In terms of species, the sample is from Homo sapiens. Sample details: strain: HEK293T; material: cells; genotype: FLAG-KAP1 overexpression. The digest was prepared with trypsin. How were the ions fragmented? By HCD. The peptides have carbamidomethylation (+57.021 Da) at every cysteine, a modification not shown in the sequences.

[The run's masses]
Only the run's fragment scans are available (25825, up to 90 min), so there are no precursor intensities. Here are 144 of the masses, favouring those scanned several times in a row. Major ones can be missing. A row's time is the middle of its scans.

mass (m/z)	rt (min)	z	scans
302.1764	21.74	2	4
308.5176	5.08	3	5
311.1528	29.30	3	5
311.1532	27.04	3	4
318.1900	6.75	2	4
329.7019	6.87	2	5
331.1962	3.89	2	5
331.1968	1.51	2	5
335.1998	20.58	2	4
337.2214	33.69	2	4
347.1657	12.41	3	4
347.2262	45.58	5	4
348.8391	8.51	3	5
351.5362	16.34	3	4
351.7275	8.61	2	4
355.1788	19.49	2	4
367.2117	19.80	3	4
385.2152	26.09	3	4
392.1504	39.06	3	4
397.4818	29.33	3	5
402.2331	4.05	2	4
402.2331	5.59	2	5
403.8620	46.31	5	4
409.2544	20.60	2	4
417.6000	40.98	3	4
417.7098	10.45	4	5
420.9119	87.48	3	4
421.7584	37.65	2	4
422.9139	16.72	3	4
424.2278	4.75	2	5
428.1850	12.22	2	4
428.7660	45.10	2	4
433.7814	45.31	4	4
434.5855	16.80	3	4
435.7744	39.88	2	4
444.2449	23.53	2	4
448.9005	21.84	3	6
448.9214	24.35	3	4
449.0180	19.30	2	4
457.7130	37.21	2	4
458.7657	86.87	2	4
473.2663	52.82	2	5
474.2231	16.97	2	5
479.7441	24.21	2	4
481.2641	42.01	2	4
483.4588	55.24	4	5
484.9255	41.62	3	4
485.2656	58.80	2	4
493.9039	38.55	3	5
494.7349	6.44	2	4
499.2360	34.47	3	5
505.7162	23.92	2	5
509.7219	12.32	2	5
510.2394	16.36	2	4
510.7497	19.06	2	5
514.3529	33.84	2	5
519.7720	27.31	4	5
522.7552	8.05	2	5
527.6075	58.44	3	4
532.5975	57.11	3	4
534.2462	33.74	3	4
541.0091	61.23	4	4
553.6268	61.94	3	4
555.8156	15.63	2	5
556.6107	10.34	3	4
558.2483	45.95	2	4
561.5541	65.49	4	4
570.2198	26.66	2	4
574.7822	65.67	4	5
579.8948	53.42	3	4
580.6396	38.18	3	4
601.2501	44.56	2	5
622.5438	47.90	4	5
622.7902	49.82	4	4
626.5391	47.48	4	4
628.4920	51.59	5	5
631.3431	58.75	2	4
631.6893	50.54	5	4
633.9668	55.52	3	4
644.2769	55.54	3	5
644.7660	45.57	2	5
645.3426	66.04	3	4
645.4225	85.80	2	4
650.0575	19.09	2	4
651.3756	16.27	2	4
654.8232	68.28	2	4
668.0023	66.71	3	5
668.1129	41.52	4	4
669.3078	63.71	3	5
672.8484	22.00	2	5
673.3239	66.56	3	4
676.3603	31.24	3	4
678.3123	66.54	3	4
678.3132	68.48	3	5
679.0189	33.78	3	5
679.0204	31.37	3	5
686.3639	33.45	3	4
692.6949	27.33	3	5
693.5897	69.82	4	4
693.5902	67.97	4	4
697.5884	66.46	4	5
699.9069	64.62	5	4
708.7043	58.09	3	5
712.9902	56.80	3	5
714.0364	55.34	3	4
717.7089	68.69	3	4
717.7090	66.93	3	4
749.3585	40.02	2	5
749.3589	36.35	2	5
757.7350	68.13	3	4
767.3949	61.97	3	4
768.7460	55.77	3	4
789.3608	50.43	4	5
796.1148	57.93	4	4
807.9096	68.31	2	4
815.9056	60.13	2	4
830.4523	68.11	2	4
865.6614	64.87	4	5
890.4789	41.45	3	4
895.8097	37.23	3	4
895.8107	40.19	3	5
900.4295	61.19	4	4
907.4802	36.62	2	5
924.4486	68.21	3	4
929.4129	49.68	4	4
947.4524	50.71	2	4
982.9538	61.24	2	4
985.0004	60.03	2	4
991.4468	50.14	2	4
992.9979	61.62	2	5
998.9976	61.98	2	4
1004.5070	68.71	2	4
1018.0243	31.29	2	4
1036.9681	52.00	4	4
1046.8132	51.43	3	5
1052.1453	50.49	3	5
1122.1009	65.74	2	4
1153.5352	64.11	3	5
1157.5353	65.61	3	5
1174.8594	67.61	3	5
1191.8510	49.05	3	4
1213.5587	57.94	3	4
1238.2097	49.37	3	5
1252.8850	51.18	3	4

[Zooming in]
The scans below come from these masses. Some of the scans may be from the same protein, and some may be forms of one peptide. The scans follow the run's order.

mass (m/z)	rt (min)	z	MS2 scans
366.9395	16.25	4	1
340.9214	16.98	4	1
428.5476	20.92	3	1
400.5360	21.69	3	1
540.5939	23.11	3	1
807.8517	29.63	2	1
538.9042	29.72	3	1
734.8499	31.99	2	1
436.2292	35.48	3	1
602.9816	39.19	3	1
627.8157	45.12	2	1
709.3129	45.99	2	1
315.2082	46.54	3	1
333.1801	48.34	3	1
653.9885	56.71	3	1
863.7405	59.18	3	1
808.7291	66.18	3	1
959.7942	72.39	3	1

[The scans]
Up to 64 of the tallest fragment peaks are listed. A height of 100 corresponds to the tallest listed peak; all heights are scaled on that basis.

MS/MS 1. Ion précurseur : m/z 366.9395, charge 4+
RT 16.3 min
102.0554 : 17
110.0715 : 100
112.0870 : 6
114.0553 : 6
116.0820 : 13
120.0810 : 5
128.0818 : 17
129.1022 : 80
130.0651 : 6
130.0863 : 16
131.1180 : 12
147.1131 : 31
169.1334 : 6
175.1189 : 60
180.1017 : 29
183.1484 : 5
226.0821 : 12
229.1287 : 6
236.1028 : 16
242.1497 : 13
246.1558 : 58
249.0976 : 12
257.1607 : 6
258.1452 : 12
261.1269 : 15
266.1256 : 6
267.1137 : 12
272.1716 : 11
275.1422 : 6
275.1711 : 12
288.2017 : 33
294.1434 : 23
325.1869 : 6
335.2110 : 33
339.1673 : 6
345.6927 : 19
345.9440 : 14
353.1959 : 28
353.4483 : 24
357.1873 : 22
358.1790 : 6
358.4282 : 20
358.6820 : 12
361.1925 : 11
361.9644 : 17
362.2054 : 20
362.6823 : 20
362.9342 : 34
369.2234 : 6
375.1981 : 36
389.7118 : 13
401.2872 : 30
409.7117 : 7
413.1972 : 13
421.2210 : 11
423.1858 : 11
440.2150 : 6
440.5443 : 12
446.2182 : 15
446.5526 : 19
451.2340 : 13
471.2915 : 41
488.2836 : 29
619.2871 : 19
Fragment matches: 110.0715 is Imm-H; 129.1022 is y1-H2O; 362.9342 is precursor-NH3^4 iso1; 147.1131 is y1; 362.2054 is y3; 362.6823 is precursor-NH3^4; 619.2871 is y10^2; 446.5526 is y11^3 iso1; 130.0863 is y1-NH3; 446.2182 is y11^3; 413.1972 is y10^3; 275.1711 is y2; 258.1452 is y2-NH3; 409.7117 is b7-NH3^2; 325.1869 is b3-H2O; 440.2150 is b11^3; 257.1607 is y2-H2O
Proposed peptide: KVDNHLQMHSQK
Posterior probability: 0.90
Source protein: Zinc finger protein 613 (ZNF613, Q6PF04)

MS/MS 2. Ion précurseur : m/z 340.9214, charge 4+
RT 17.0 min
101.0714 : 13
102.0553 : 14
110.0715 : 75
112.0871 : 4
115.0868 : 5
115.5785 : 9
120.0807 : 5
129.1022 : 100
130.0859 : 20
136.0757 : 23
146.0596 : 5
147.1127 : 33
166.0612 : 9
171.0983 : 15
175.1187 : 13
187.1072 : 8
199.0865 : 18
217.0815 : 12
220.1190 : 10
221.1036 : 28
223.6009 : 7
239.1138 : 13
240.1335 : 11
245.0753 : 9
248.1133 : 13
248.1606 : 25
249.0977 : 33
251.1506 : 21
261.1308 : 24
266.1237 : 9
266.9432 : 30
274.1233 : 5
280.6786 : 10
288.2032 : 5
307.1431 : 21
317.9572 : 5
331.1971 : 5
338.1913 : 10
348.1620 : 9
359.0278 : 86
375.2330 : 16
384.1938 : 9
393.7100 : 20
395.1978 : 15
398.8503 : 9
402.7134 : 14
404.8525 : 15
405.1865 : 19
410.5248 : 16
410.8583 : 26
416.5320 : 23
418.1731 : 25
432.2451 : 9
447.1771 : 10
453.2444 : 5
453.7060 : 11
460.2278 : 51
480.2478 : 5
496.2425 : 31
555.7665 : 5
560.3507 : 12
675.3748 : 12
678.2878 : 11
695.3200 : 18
Fragment matches: 129.1022 is y1-H2O; 110.0715 is Imm-H; 147.1127 is y1; 418.1731 is y3-NH3; 136.0757 is Imm-Y; 416.5320 is y10^3; 251.1506 is b2; 307.1431 is y2; 130.0859 is y1-NH3; 695.3200 is y5; 102.0553 is Imm-E; 101.0714 is Imm-Q; 678.2878 is y5-NH3; 348.1620 is y5^2; 555.7665 is y9^2
Proposed peptide: LHTGEKPYQCK
Posterior probability: 0.80
Alternative assignments: IHTGEKPYQCK (0.20)
Source protein: Zinc finger protein 555 (ZNF555, Q8NEP9) (or a close relative)

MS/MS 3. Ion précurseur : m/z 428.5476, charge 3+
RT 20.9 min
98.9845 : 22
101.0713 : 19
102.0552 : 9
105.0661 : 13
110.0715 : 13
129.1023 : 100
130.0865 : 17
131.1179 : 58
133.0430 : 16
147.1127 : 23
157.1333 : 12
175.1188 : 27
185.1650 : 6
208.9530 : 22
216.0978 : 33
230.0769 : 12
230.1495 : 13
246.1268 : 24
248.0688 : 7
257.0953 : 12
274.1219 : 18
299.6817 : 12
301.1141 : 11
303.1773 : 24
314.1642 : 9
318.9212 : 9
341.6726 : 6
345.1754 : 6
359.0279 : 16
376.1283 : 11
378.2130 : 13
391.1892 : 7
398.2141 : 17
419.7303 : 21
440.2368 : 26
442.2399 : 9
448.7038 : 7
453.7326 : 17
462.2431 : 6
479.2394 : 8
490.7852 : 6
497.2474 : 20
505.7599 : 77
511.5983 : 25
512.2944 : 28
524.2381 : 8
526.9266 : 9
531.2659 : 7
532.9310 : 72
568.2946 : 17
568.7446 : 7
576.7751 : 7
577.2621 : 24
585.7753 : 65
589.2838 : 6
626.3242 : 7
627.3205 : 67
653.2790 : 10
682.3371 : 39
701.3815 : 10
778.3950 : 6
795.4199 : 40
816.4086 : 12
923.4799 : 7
Fragment matches: 505.7599 is y8^2; 585.7753 is y9^2; 795.4199 is y6; 682.3371 is y5; 175.1188 is y1; 440.2368 is y3; 303.1773 is y2; 577.2621 is y9-NH3^2; 246.1268 is a2; 497.2474 is y8-NH3^2; 101.0713 is Imm-Q; 274.1219 is b2; 568.2946 is y4; 453.7326 is y7-NH3^2; 398.2141 is y6^2; 133.0430 is Imm-C(cam); 110.0715 is Imm-H; 376.1283 is internal-CSQ; 923.4799 is y7; 576.7751 is y9-H2O^2; 341.6726 is y5^2; 778.3950 is y6-NH3; 462.2431 is y7^2
Proposed peptide: LCSQLNQHQR
Posterior probability: 0.99
Source protein: Zinc finger protein 7 (ZNF7, P17097)

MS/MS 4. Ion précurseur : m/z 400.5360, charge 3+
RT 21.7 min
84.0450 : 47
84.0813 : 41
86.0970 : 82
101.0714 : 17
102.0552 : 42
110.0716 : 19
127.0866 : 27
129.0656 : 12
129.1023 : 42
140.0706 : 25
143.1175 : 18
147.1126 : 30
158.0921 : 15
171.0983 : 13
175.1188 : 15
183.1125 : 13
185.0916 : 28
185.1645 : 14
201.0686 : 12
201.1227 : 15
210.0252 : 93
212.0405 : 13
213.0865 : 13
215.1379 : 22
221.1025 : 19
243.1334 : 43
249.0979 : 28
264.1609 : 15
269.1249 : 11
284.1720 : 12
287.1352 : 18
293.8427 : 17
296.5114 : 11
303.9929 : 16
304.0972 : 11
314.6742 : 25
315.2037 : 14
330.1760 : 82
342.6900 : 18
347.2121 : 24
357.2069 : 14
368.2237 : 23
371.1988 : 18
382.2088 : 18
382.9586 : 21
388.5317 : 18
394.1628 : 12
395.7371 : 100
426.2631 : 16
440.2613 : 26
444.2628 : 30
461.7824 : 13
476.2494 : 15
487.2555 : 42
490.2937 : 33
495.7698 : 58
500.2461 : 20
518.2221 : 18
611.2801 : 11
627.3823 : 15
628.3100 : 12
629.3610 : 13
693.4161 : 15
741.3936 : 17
Fragment matches: 86.0970 is Imm-L/I; 84.0450 is Imm-E-H2O; 129.1023 is y1-H2O; 102.0552 is a1; 84.0813 is Imm-K-NH3; 147.1126 is y1; 500.2461 is y4; 110.0716 is Imm-H; 371.1988 is y6^2; 101.0714 is Imm-Q; 741.3936 is y6; 476.2494 is y8-H2O^2; 213.0865 is b2-H2O; 284.1720 is y2; 628.3100 is y5; 611.2801 is y5-NH3
Proposed peptide: ETEVLQTDHK
Posterior probability: 0.98
Source protein: Girdin (CCDC88A, Q3V6T2)

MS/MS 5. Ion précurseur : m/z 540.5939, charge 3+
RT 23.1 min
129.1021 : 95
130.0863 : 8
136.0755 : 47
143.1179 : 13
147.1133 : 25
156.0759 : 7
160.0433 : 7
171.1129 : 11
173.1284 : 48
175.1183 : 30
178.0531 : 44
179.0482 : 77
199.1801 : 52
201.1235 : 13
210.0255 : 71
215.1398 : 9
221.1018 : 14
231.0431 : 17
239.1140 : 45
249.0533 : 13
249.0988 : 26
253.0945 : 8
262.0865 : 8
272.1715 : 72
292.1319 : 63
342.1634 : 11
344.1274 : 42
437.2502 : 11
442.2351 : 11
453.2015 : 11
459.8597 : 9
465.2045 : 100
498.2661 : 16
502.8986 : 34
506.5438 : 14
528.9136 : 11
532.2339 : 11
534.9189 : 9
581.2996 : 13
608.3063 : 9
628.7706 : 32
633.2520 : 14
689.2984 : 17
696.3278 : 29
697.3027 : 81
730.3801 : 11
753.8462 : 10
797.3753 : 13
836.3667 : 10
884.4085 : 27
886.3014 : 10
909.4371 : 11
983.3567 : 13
Fragment matches: 465.2045 is y11^3; 129.1021 is y1-H2O; 697.3027 is y11^2; 199.1801 is a2; 136.0755 is Imm-Y; 502.8986 is y12^3; 628.7706 is y10^2; 696.3278 is y5; 884.4085 is y7; 147.1133 is y1; 581.2996 is y4; 797.3753 is y6; 753.8462 is y12^2; 608.3063 is b5; 534.9189 is precursor-NH3^3; 130.0863 is y1-NH3
Proposed peptide: LLHDEQSTDDRYK
Posterior probability: 0.99
Source protein: a variant or close relative of Girdin (CCDC88A, Q3V6T2)

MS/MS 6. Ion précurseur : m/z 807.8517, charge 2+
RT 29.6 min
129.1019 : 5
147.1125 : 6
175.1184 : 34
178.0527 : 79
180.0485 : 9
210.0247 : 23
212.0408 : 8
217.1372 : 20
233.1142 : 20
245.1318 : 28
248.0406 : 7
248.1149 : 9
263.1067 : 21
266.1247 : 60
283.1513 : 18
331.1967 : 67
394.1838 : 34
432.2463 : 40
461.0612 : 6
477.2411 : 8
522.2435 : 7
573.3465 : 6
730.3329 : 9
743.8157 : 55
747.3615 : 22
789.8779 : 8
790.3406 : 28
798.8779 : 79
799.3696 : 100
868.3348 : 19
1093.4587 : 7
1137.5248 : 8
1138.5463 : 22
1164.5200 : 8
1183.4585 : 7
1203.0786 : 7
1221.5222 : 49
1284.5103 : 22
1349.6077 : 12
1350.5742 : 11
Fragment matches: 331.1967 is y3; 266.1247 is b3; 743.8157 is y13^2; 1221.5222 is y11; 432.2463 is y4; 394.1838 is b4; 747.3615 is y6; 1284.5103 is b12; 868.3348 is b9; 248.1149 is b3-H2O; 730.3329 is y6-NH3; 1183.4585 is b11; 522.2435 is b6; 1093.4587 is y9; 147.1125 is y1; 129.1019 is y1-H2O
Proposed peptide: GAHQGACADWETPSK
Posterior probability: 0.99
Source protein: Zinc finger protein 317 (ZNF317, Q96PQ6)

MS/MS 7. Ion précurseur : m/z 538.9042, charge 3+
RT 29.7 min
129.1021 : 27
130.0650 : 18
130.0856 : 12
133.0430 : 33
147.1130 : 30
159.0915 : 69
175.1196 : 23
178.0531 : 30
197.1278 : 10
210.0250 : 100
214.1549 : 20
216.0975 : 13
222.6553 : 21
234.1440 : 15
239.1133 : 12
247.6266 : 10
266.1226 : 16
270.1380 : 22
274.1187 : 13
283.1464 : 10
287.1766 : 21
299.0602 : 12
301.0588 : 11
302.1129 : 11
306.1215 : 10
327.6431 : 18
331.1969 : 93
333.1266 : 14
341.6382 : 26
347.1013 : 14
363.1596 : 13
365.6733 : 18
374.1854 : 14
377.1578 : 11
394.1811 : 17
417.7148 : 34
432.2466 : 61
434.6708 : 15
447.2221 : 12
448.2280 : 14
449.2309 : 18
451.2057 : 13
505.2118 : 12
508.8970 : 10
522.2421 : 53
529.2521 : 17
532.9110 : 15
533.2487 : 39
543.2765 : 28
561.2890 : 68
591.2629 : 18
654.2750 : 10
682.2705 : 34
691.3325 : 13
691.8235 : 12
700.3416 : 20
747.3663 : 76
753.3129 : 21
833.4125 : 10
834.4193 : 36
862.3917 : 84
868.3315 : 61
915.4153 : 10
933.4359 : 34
The same neutral mass as scan 6, at another charge and at about the same time. The peaks in common include that scan's b3, b4, b6, b9, y1, y3, y4 and y6.
Fragment matches: 331.1969 is y3; 862.3917 is y7; 747.3663 is y6; 159.0915 is Imm-W; 561.2890 is y5; 868.3315 is b9; 432.2466 is y4; 522.2421 is b6; 682.2705 is b7; 933.4359 is y8; 133.0430 is Imm-C(cam); 147.1130 is y1; 543.2765 is y5-H2O; 129.1021 is y1-H2O; 341.6382 is b7^2; 753.3129 is b8; 365.6733 is y6-NH3^2; 394.1811 is b4; 266.1226 is b3; 434.6708 is b9^2; 234.1440 is y2; 347.1013 is internal-CAD; 374.1854 is y6^2; 333.1266 is b7-NH3^2; 451.2057 is b5; 274.1187 is internal-DW-CO; 505.2118 is b6-NH3; 130.0856 is y1-NH3; 302.1129 is internal-DW; 377.1578 is b8^2; 654.2750 is a7; 915.4153 is y8-H2O
Proposed peptide: GAHQGACADWETPSK
Posterior probability: 0.99
Source protein: Zinc finger protein 317 (ZNF317, Q96PQ6)

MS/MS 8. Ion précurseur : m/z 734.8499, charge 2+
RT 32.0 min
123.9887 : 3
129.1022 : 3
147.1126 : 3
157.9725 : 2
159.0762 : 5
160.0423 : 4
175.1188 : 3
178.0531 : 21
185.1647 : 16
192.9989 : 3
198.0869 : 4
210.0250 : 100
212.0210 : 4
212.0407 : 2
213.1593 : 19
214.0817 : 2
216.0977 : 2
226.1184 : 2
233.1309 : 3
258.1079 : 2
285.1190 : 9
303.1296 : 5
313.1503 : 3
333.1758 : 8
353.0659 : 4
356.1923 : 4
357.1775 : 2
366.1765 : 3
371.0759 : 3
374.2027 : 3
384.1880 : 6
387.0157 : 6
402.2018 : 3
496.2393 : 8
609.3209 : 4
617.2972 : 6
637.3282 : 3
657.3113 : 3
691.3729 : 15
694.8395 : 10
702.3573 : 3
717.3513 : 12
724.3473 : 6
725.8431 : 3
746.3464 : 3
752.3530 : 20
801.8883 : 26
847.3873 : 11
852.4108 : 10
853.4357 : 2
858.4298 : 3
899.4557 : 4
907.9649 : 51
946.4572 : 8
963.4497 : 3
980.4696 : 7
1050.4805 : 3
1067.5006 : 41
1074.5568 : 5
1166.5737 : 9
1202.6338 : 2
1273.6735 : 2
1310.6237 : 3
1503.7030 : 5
Fragment matches: 1067.5006 is y9; 852.4108 is y7; 285.1190 is b4-H2O; 1166.5737 is y10; 496.2393 is y4; 333.1758 is y3; 980.4696 is y8; 724.3473 is y6; 384.1880 is b5-H2O; 303.1296 is b4; 159.0762 is b2; 609.3209 is y5; 198.0869 is b3-H2O; 725.8431 is precursor-H2O^2; 374.2027 is a5; 147.1126 is y1; 1310.6237 is y12; 963.4497 is y8-NH3; 129.1022 is y1-H2O; 1050.4805 is y9-NH3; 402.2018 is b5; 216.0977 is b3; 357.1775 is internal-QDI
Proposed peptide: ASGSVSQQDIYGEK
Posterior probability: 0.99
Source protein: Zinc finger protein 555 (ZNF555, Q8NEP9)

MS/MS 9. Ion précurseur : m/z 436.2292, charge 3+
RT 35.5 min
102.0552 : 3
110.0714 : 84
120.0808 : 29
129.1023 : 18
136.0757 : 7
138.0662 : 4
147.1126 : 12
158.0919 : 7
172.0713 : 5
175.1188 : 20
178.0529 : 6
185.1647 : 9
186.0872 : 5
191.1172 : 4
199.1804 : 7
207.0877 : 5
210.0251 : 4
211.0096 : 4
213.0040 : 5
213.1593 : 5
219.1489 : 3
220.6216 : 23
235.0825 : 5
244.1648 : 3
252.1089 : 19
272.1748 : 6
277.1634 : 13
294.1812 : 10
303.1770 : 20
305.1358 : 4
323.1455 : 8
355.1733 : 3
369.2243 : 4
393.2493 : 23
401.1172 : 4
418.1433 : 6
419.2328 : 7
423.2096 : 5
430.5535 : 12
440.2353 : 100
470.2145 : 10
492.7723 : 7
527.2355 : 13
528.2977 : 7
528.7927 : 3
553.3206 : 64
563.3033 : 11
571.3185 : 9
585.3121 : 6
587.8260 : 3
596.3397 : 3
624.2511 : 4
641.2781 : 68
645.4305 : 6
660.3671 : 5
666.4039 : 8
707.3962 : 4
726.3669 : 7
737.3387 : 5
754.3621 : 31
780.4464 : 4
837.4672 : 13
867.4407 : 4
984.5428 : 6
Fragment matches: 440.2353 is y3; 110.0714 is Imm-H; 641.2781 is b6; 553.3206 is y4; 754.3621 is b7; 120.0808 is Imm-F; 220.6216 is y3^2; 303.1770 is y2; 175.1188 is y1; 252.1089 is b2; 277.1634 is y4^2; 527.2355 is b5; 837.4672 is y7; 430.5535 is precursor-NH3^3; 470.2145 is b4; 323.1455 is b3; 666.4039 is y5; 158.0919 is y1-NH3; 726.3669 is a7; 492.7723 is y8^2; 419.2328 is y7^2; 585.3121 is y10^2; 984.5428 is y8; 423.2096 is y3-NH3; 235.0825 is b2-NH3; 737.3387 is b7-NH3; 186.0872 is internal-NA; 172.0713 is internal-GN; 867.4407 is b8; 624.2511 is b6-NH3; 305.1358 is b3-H2O; 780.4464 is y6
Proposed peptide: HNAFGNIIHQR
Posterior probability: 0.99
Source protein: Zinc finger protein 613 (ZNF613, Q6PF04)

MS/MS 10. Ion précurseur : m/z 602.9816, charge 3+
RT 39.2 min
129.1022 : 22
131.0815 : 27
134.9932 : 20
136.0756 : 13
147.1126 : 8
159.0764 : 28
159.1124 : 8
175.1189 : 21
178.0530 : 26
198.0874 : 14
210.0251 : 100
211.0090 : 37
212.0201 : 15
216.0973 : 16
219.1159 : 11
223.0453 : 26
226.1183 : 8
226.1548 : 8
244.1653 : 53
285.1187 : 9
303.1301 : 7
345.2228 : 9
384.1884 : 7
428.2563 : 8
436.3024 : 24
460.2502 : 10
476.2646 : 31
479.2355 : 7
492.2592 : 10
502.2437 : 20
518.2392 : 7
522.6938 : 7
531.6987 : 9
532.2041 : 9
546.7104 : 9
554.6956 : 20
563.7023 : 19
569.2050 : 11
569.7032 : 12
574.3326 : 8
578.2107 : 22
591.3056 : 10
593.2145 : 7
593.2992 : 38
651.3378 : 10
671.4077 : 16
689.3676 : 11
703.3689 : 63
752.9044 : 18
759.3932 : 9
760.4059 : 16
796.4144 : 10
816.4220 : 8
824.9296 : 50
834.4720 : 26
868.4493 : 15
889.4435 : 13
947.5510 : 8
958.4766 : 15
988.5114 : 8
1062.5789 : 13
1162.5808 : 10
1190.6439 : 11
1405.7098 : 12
Compared with scan 8, this peptide measures about 338.24 Da heavier. Recurring here: that scan's b2, b3, b4 and y1. Moved by the same mass: that scan's y3 to 671.4077 (y6 here), y4 to 834.4720 (y7 here), y5 to 947.5510 (y8 here), y6 to 1062.5789 (y9 here), y7 to 1190.6439 (y10 here).
Fragment matches: 703.3689 is y12^2; 244.1653 is y2; 824.9296 is y15^2; 159.0764 is b2; 131.0815 is a2; 834.4720 is y7; 129.1022 is y1-H2O; 752.9044 is y13^2; 671.4077 is y6; 216.0973 is b3; 868.4493 is y16^2; 198.0874 is b3-H2O; 136.0756 is Imm-Y; 1062.5789 is y9; 1190.6439 is y10; 796.4144 is y14^2; 651.3378 is y11-NH3^2; 285.1187 is b4-H2O; 147.1126 is y1; 226.1548 is y2-H2O; 947.5510 is y8; 816.4220 is y15-NH3^2; 303.1301 is b4; 384.1884 is b5-H2O
Proposed peptide: ASGSVSQQDIYGEKIPK
Posterior probability: 0.99
Source protein: Zinc finger protein 555 (ZNF555, Q8NEP9)

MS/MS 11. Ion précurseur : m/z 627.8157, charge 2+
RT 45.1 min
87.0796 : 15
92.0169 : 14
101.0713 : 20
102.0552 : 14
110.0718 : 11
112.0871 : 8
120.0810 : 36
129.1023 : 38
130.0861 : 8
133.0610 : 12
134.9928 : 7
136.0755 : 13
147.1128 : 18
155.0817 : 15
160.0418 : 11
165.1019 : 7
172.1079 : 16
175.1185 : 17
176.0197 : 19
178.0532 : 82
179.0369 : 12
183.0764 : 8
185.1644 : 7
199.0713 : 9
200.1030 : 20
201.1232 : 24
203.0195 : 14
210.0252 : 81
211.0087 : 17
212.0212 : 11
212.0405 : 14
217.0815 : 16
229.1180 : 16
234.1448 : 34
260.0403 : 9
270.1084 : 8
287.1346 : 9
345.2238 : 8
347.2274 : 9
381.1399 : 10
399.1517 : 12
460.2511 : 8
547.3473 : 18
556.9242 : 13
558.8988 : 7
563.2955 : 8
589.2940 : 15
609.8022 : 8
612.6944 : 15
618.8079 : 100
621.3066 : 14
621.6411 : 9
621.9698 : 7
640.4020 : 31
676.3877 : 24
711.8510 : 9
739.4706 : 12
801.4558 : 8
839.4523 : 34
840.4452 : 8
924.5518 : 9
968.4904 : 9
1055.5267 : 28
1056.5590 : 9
Fragment matches: 618.8079 is precursor-H2O^2; 129.1023 is y1-H2O; 839.4523 is y7; 234.1448 is y2; 1055.5267 is y9; 676.3877 is y6; 101.0713 is a1; 200.1030 is b2; 547.3473 is y5; 147.1128 is y1; 172.1079 is a2; 102.0552 is Imm-E; 136.0755 is Imm-Y; 399.1517 is b4-NH3; 347.2274 is y3; 968.4904 is y8; 287.1346 is b3; 270.1084 is b3-NH3; 183.0764 is b2-NH3; 130.0861 is y1-NH3
Proposed peptide: QASEYESLISK
Posterior probability: 0.99
Source protein: Girdin (CCDC88A, Q3V6T2)

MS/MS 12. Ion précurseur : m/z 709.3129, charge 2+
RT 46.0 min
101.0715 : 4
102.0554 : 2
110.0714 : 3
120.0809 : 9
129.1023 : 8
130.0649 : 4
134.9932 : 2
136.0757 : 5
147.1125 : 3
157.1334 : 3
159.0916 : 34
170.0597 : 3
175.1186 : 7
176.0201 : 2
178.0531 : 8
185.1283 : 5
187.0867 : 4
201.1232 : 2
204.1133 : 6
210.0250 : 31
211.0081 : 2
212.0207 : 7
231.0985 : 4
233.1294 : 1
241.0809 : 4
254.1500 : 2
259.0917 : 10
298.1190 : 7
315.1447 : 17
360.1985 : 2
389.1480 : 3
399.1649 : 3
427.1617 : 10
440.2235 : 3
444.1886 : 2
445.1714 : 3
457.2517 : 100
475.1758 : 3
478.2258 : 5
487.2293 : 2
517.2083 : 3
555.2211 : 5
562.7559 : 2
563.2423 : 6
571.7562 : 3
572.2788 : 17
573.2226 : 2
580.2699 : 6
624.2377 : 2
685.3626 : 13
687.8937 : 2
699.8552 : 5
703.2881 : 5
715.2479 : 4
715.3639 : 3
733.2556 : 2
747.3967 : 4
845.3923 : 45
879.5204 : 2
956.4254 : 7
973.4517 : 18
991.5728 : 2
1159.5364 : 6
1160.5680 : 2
Fragment matches: 457.2517 is y4; 845.3923 is y7; 159.0916 is Imm-W; 973.4517 is y8; 572.2788 is y5; 315.1447 is internal-WQ; 685.3626 is y6; 259.0917 is b2; 427.1617 is b3-H2O; 175.1186 is y1; 956.4254 is y8-NH3; 1159.5364 is y9; 580.2699 is y9^2; 478.2258 is y8-H2O^2; 555.2211 is b4-H2O; 101.0715 is Imm-Q; 715.2479 is b5-H2O; 231.0985 is a2; 241.0809 is b2-H2O; 445.1714 is b3; 571.7562 is y9-NH3^2; 475.1758 is internal-WQC; 440.2235 is y4-NH3; 389.1480 is internal-CLD; 517.2083 is internal-QCLD; 444.1886 is internal-EWQ; 733.2556 is b5; 360.1985 is y3; 102.0554 is a1; 487.2293 is y8^2
Proposed peptide: EEWQCLDPGQR
Posterior probability: 0.99
Source protein: Zinc finger protein 7 (ZNF7, P17097)

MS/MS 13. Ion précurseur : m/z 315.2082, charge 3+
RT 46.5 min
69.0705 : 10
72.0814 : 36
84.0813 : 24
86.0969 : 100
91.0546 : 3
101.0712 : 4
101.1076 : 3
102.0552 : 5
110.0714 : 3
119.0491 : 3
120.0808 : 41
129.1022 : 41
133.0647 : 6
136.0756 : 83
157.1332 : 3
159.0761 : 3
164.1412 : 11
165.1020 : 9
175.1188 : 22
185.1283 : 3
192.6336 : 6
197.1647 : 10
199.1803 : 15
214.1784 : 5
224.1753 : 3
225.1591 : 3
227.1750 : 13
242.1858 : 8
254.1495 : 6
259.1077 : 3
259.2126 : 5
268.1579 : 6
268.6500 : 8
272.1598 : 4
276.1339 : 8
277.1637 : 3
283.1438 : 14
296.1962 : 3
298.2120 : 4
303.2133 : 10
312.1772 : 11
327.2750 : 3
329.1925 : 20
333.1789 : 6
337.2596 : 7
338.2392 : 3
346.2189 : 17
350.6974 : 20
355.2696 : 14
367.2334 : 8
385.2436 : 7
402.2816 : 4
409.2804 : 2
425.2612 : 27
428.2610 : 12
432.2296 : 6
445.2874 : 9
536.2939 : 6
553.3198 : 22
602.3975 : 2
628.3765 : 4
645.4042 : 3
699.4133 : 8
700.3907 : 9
Fragment matches: none made
Proposed peptide: none found

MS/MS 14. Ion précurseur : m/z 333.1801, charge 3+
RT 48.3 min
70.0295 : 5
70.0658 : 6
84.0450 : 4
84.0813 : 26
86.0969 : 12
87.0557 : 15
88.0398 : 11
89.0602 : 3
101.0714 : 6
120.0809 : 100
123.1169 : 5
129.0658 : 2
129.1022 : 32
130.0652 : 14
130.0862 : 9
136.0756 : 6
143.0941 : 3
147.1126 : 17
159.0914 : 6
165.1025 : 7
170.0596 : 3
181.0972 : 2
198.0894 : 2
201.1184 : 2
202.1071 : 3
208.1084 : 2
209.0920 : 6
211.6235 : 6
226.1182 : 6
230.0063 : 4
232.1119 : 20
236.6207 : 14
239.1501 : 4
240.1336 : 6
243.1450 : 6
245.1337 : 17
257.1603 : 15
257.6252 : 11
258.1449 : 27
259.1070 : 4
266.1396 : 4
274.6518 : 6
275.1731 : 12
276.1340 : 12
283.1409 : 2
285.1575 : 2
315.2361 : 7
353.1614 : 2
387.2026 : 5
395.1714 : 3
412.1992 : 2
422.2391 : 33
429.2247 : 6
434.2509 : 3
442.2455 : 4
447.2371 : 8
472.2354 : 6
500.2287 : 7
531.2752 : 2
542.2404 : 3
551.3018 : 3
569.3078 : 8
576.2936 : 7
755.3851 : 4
Fragment matches: 120.0809 is Imm-F; 422.2391 is y3; 129.1022 is y1-H2O; 258.1449 is y2-NH3; 84.0813 is Imm-K-NH3; 147.1126 is y1; 257.1603 is y2-H2O; 87.0557 is a1; 275.1731 is y2; 276.1340 is internal-FQ; 130.0862 is y1-NH3; 569.3078 is y4; 576.2936 is b4; 226.1182 is b2-NH3; 211.6235 is y3^2; 159.0914 is Imm-W; 429.2247 is b3; 101.0714 is Imm-Q; 243.1450 is b2; 84.0450 is Imm-Q-NH3; 755.3851 is y5; 442.2455 is y6^2; 412.1992 is b3-NH3; 285.1575 is y4^2
Proposed peptide: NKWFFQK
Posterior probability: 0.99
Source protein: Large ribosomal subunit protein eL27 (RPL27, P61353)

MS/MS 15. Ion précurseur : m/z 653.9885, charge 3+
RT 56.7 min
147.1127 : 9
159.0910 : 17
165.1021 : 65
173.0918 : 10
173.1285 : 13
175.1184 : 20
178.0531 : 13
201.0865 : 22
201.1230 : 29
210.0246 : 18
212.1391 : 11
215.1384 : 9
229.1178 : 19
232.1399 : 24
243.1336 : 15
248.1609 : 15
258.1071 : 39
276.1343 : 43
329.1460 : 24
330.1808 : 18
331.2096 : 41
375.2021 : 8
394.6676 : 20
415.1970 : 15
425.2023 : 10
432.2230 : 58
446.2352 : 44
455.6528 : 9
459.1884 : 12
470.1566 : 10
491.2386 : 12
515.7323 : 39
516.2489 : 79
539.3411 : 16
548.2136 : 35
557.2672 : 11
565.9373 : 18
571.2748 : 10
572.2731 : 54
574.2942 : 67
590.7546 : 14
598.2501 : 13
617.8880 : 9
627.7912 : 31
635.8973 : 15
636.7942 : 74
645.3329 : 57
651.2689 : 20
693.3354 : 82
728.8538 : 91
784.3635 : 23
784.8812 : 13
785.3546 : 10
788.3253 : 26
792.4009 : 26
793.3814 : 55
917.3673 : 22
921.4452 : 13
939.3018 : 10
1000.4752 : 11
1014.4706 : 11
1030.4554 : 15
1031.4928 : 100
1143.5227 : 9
Fragment matches: 175.1184 is y1; 243.1336 is b2; 1014.4706 is b9; 1143.5227 is b10; 215.1384 is a2
Proposed peptide: IEALEQENSELERENR at M+1
Posterior probability: 0.55
Source protein: Girdin (CCDC88A, Q3V6T2), if the peptide is right

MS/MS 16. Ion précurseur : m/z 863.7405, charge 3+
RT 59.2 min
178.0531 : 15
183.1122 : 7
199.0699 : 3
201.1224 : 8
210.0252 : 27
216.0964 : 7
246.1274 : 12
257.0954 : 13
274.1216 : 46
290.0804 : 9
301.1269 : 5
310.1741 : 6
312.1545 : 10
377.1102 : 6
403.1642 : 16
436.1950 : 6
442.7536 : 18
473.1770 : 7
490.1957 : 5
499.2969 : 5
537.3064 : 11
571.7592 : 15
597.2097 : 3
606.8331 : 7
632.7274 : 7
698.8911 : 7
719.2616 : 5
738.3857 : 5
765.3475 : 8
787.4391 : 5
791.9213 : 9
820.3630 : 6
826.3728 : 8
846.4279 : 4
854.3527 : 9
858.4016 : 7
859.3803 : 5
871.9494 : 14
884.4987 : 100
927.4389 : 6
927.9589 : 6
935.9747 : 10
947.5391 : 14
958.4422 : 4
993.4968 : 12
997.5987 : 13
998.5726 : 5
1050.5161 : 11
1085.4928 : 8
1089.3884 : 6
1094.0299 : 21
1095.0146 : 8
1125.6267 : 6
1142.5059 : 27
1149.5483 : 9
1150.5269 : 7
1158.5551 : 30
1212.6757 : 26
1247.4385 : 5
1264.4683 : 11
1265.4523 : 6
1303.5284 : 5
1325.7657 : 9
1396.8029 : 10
Fragment matches: 884.4987 is y7; 274.1216 is b2; 1158.5551 is y20^2; 1212.6757 is y10; 1094.0299 is y19^2; 442.7536 is y7^2; 403.1642 is b3; 871.9494 is y15^2; 997.5987 is y8; 993.4968 is y17^2; 246.1274 is a2; 537.3064 is y4; 1264.4683 is b11; 1050.5161 is y18^2; 1396.8029 is y12; 935.9747 is y16^2; 290.0804 is internal-CE; 1325.7657 is y11; 791.9213 is y14^2; 1149.5483 is y20-H2O^2; 201.1224 is internal-LS; 698.8911 is y12^2; 183.1122 is internal-LS-H2O; 216.0964 is internal-SQ; 606.8331 is y10^2; 310.1741 is y2; 1125.6267 is y9; 377.1102 is internal-CES; 1247.4385 is b11-NH3; 719.2616 is b6; 499.2969 is y8^2; 490.1957 is b4; 787.4391 is y6
Proposed peptide: LCESNDQCGEALSQIPHLNLYK
Posterior probability: 0.99
Source protein: Zinc finger protein 555 (ZNF555, Q8NEP9)

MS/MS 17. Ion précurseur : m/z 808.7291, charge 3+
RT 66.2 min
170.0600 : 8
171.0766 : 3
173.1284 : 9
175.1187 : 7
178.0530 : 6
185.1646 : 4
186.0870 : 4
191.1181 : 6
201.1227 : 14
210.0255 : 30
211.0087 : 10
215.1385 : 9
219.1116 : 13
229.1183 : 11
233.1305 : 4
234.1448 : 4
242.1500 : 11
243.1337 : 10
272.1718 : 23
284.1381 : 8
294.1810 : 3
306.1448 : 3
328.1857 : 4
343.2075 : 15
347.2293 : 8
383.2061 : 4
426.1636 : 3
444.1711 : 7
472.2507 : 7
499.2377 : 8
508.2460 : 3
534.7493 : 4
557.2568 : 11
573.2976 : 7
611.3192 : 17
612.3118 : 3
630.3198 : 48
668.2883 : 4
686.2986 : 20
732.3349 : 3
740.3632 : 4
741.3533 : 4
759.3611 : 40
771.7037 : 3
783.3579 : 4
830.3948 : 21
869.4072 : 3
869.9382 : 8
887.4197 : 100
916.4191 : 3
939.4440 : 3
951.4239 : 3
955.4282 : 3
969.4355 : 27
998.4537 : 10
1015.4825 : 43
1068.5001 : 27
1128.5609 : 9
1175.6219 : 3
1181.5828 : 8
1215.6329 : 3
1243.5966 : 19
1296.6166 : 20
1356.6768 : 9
Fragment matches: 887.4197 is y9; 630.3198 is y6; 1015.4825 is y10; 759.3611 is y7; 1068.5001 is b9; 969.4355 is b8; 272.1718 is y2; 830.3948 is y8; 1296.6166 is b11; 686.2986 is b6; 1243.5966 is y12; 611.3192 is internal-PWVLD; 343.2075 is y3; 201.1227 is internal-LD-CO; 557.2568 is b5; 242.1500 is internal-LQ; 229.1183 is internal-LD; 243.1337 is b2; 998.4537 is y10-NH3; 1356.6768 is y13; 215.1385 is a2; 1128.5609 is y11; 499.2377 is y10-H2O^2; 1181.5828 is b10; 284.1381 is internal-PW; 869.9382 is y16^2; 175.1187 is y1; 472.2507 is y4; 573.2976 is y5; 444.1711 is internal-EQGE; 328.1857 is internal-VLD; 383.2061 is internal-PWV; 741.3533 is y7-H2O; 668.2883 is b6-H2O; 783.3579 is b7; 186.0870 is internal-QG; 869.4072 is y9-H2O; 612.3118 is y6-H2O; 508.2460 is y10^2; 951.4239 is b8-H2O
Proposed peptide: LEQGEEPWVLDLQGAEGTEAPR
Posterior probability: 0.99
Source protein: Zinc finger protein 7 (ZNF7, P17097)

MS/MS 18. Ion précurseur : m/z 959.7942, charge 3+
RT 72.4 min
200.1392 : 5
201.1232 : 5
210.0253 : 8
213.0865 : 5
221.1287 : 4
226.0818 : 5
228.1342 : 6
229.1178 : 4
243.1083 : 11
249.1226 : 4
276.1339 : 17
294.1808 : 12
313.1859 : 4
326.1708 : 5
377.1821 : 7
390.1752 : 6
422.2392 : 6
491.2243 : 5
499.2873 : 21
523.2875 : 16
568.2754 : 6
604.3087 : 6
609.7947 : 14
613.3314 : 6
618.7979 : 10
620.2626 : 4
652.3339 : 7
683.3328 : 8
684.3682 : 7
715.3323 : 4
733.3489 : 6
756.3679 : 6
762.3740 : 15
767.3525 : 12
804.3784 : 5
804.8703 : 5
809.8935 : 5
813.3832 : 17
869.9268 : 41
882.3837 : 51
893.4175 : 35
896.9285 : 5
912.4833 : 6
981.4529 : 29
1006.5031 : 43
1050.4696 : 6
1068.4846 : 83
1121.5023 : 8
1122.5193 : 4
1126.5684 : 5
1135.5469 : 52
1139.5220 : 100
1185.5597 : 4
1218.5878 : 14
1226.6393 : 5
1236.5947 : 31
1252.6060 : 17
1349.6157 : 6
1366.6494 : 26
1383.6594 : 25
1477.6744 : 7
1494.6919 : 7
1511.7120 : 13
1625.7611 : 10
Fragment matches: 1139.5220 is y10; 1068.4846 is y9; 1135.5469 is b9; 882.3837 is y7; 1006.5031 is b8; 869.9268 is b14^2; 893.4175 is b7; 1236.5947 is b10; 981.4529 is y8; 1366.6494 is y12; 1383.6594 is b11; 813.3832 is b13^2; 1252.6060 is y11; 276.1339 is internal-FQ; 523.2875 is y4; 762.3740 is b6; 1218.5878 is b10-H2O; 609.7947 is b10-H2O^2; 1511.7120 is b12; 767.3525 is y6; 294.1808 is y2; 243.1083 is internal-QN; 618.7979 is b10^2; 1625.7611 is b13; 683.3328 is b11-H2O^2; 1121.5023 is y10-H2O; 652.3339 is y5; 1477.6744 is y13-NH3; 1494.6919 is y13; 377.1821 is internal-TFQ; 228.1342 is internal-NL; 756.3679 is b12^2; 390.1752 is internal-FQN; 422.2392 is y3; 568.2754 is b9^2; 1349.6157 is y12-NH3; 1050.4696 is y9-H2O; 201.1232 is a2; 200.1392 is internal-NL-CO; 491.2243 is y8^2; 804.8703 is b13-NH3^2; 896.9285 is b15-NH3^2; 804.3784 is b13-H2O^2; 229.1178 is b2; 221.1287 is internal-TF-CO; 249.1226 is internal-TF
Proposed peptide: DLYRDVMLETFQNLASVDDETQFK
Posterior probability: 0.99
Source protein: Zinc finger protein 555 (ZNF555, Q8NEP9)

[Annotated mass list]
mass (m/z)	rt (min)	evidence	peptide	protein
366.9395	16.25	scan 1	KVDNHLQMHSQK	ZNF613
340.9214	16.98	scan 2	LHTGEKPYQCK (I or L uncertain)	ZNF555 (or a close relative)
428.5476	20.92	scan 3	LCSQLNQHQR	ZNF7
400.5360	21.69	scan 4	ETEVLQTDHK	CCDC88A
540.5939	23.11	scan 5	LLHDEQSTDDRYK	a variant or close relative of CCDC88A
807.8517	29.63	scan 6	GAHQGACADWETPSK	ZNF317
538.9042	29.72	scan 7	GAHQGACADWETPSK	ZNF317
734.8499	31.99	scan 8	ASGSVSQQDIYGEK	ZNF555
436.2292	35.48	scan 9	HNAFGNIIHQR	ZNF613
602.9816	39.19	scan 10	ASGSVSQQDIYGEKIPK	ZNF555
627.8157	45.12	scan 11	QASEYESLISK	CCDC88A
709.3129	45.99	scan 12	EEWQCLDPGQR	ZNF7
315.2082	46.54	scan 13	unknown	-
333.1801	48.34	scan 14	NKWFFQK	RPL27
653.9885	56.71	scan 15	IEALEQENSELERENR at M+1 (uncertain)	CCDC88A, if the peptide is right
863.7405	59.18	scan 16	LCESNDQCGEALSQIPHLNLYK	ZNF555
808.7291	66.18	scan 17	LEQGEEPWVLDLQGAEGTEAPR	ZNF7
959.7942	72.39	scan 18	DLYRDVMLETFQNLASVDDETQFK	ZNF555

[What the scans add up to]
- Scans 1 and 9: 2 peptides of Zinc finger protein 613 (ZNF613, Q6PF04). These scans cover residues 82-93 and 106-116 of its 617 residues.
- Scans 2, 8, 10, 16 and 18: 5 peptides of Zinc finger protein 555 (ZNF555, Q8NEP9). These scans cover residues 27-67, 113-134 and 557-567 of its 628 residues. 1 of the peptides could also come from a close relative.
- Scans 3, 12 and 17: 3 peptides of Zinc finger protein 7 (ZNF7, P17097). These scans cover residues 16-26, 57-78 and 261-270 of its 686 residues.
- Scans 4, 5 and 11: 3 peptides of Girdin (CCDC88A, Q3V6T2) or of its close relatives. Scan 15 may belong here too.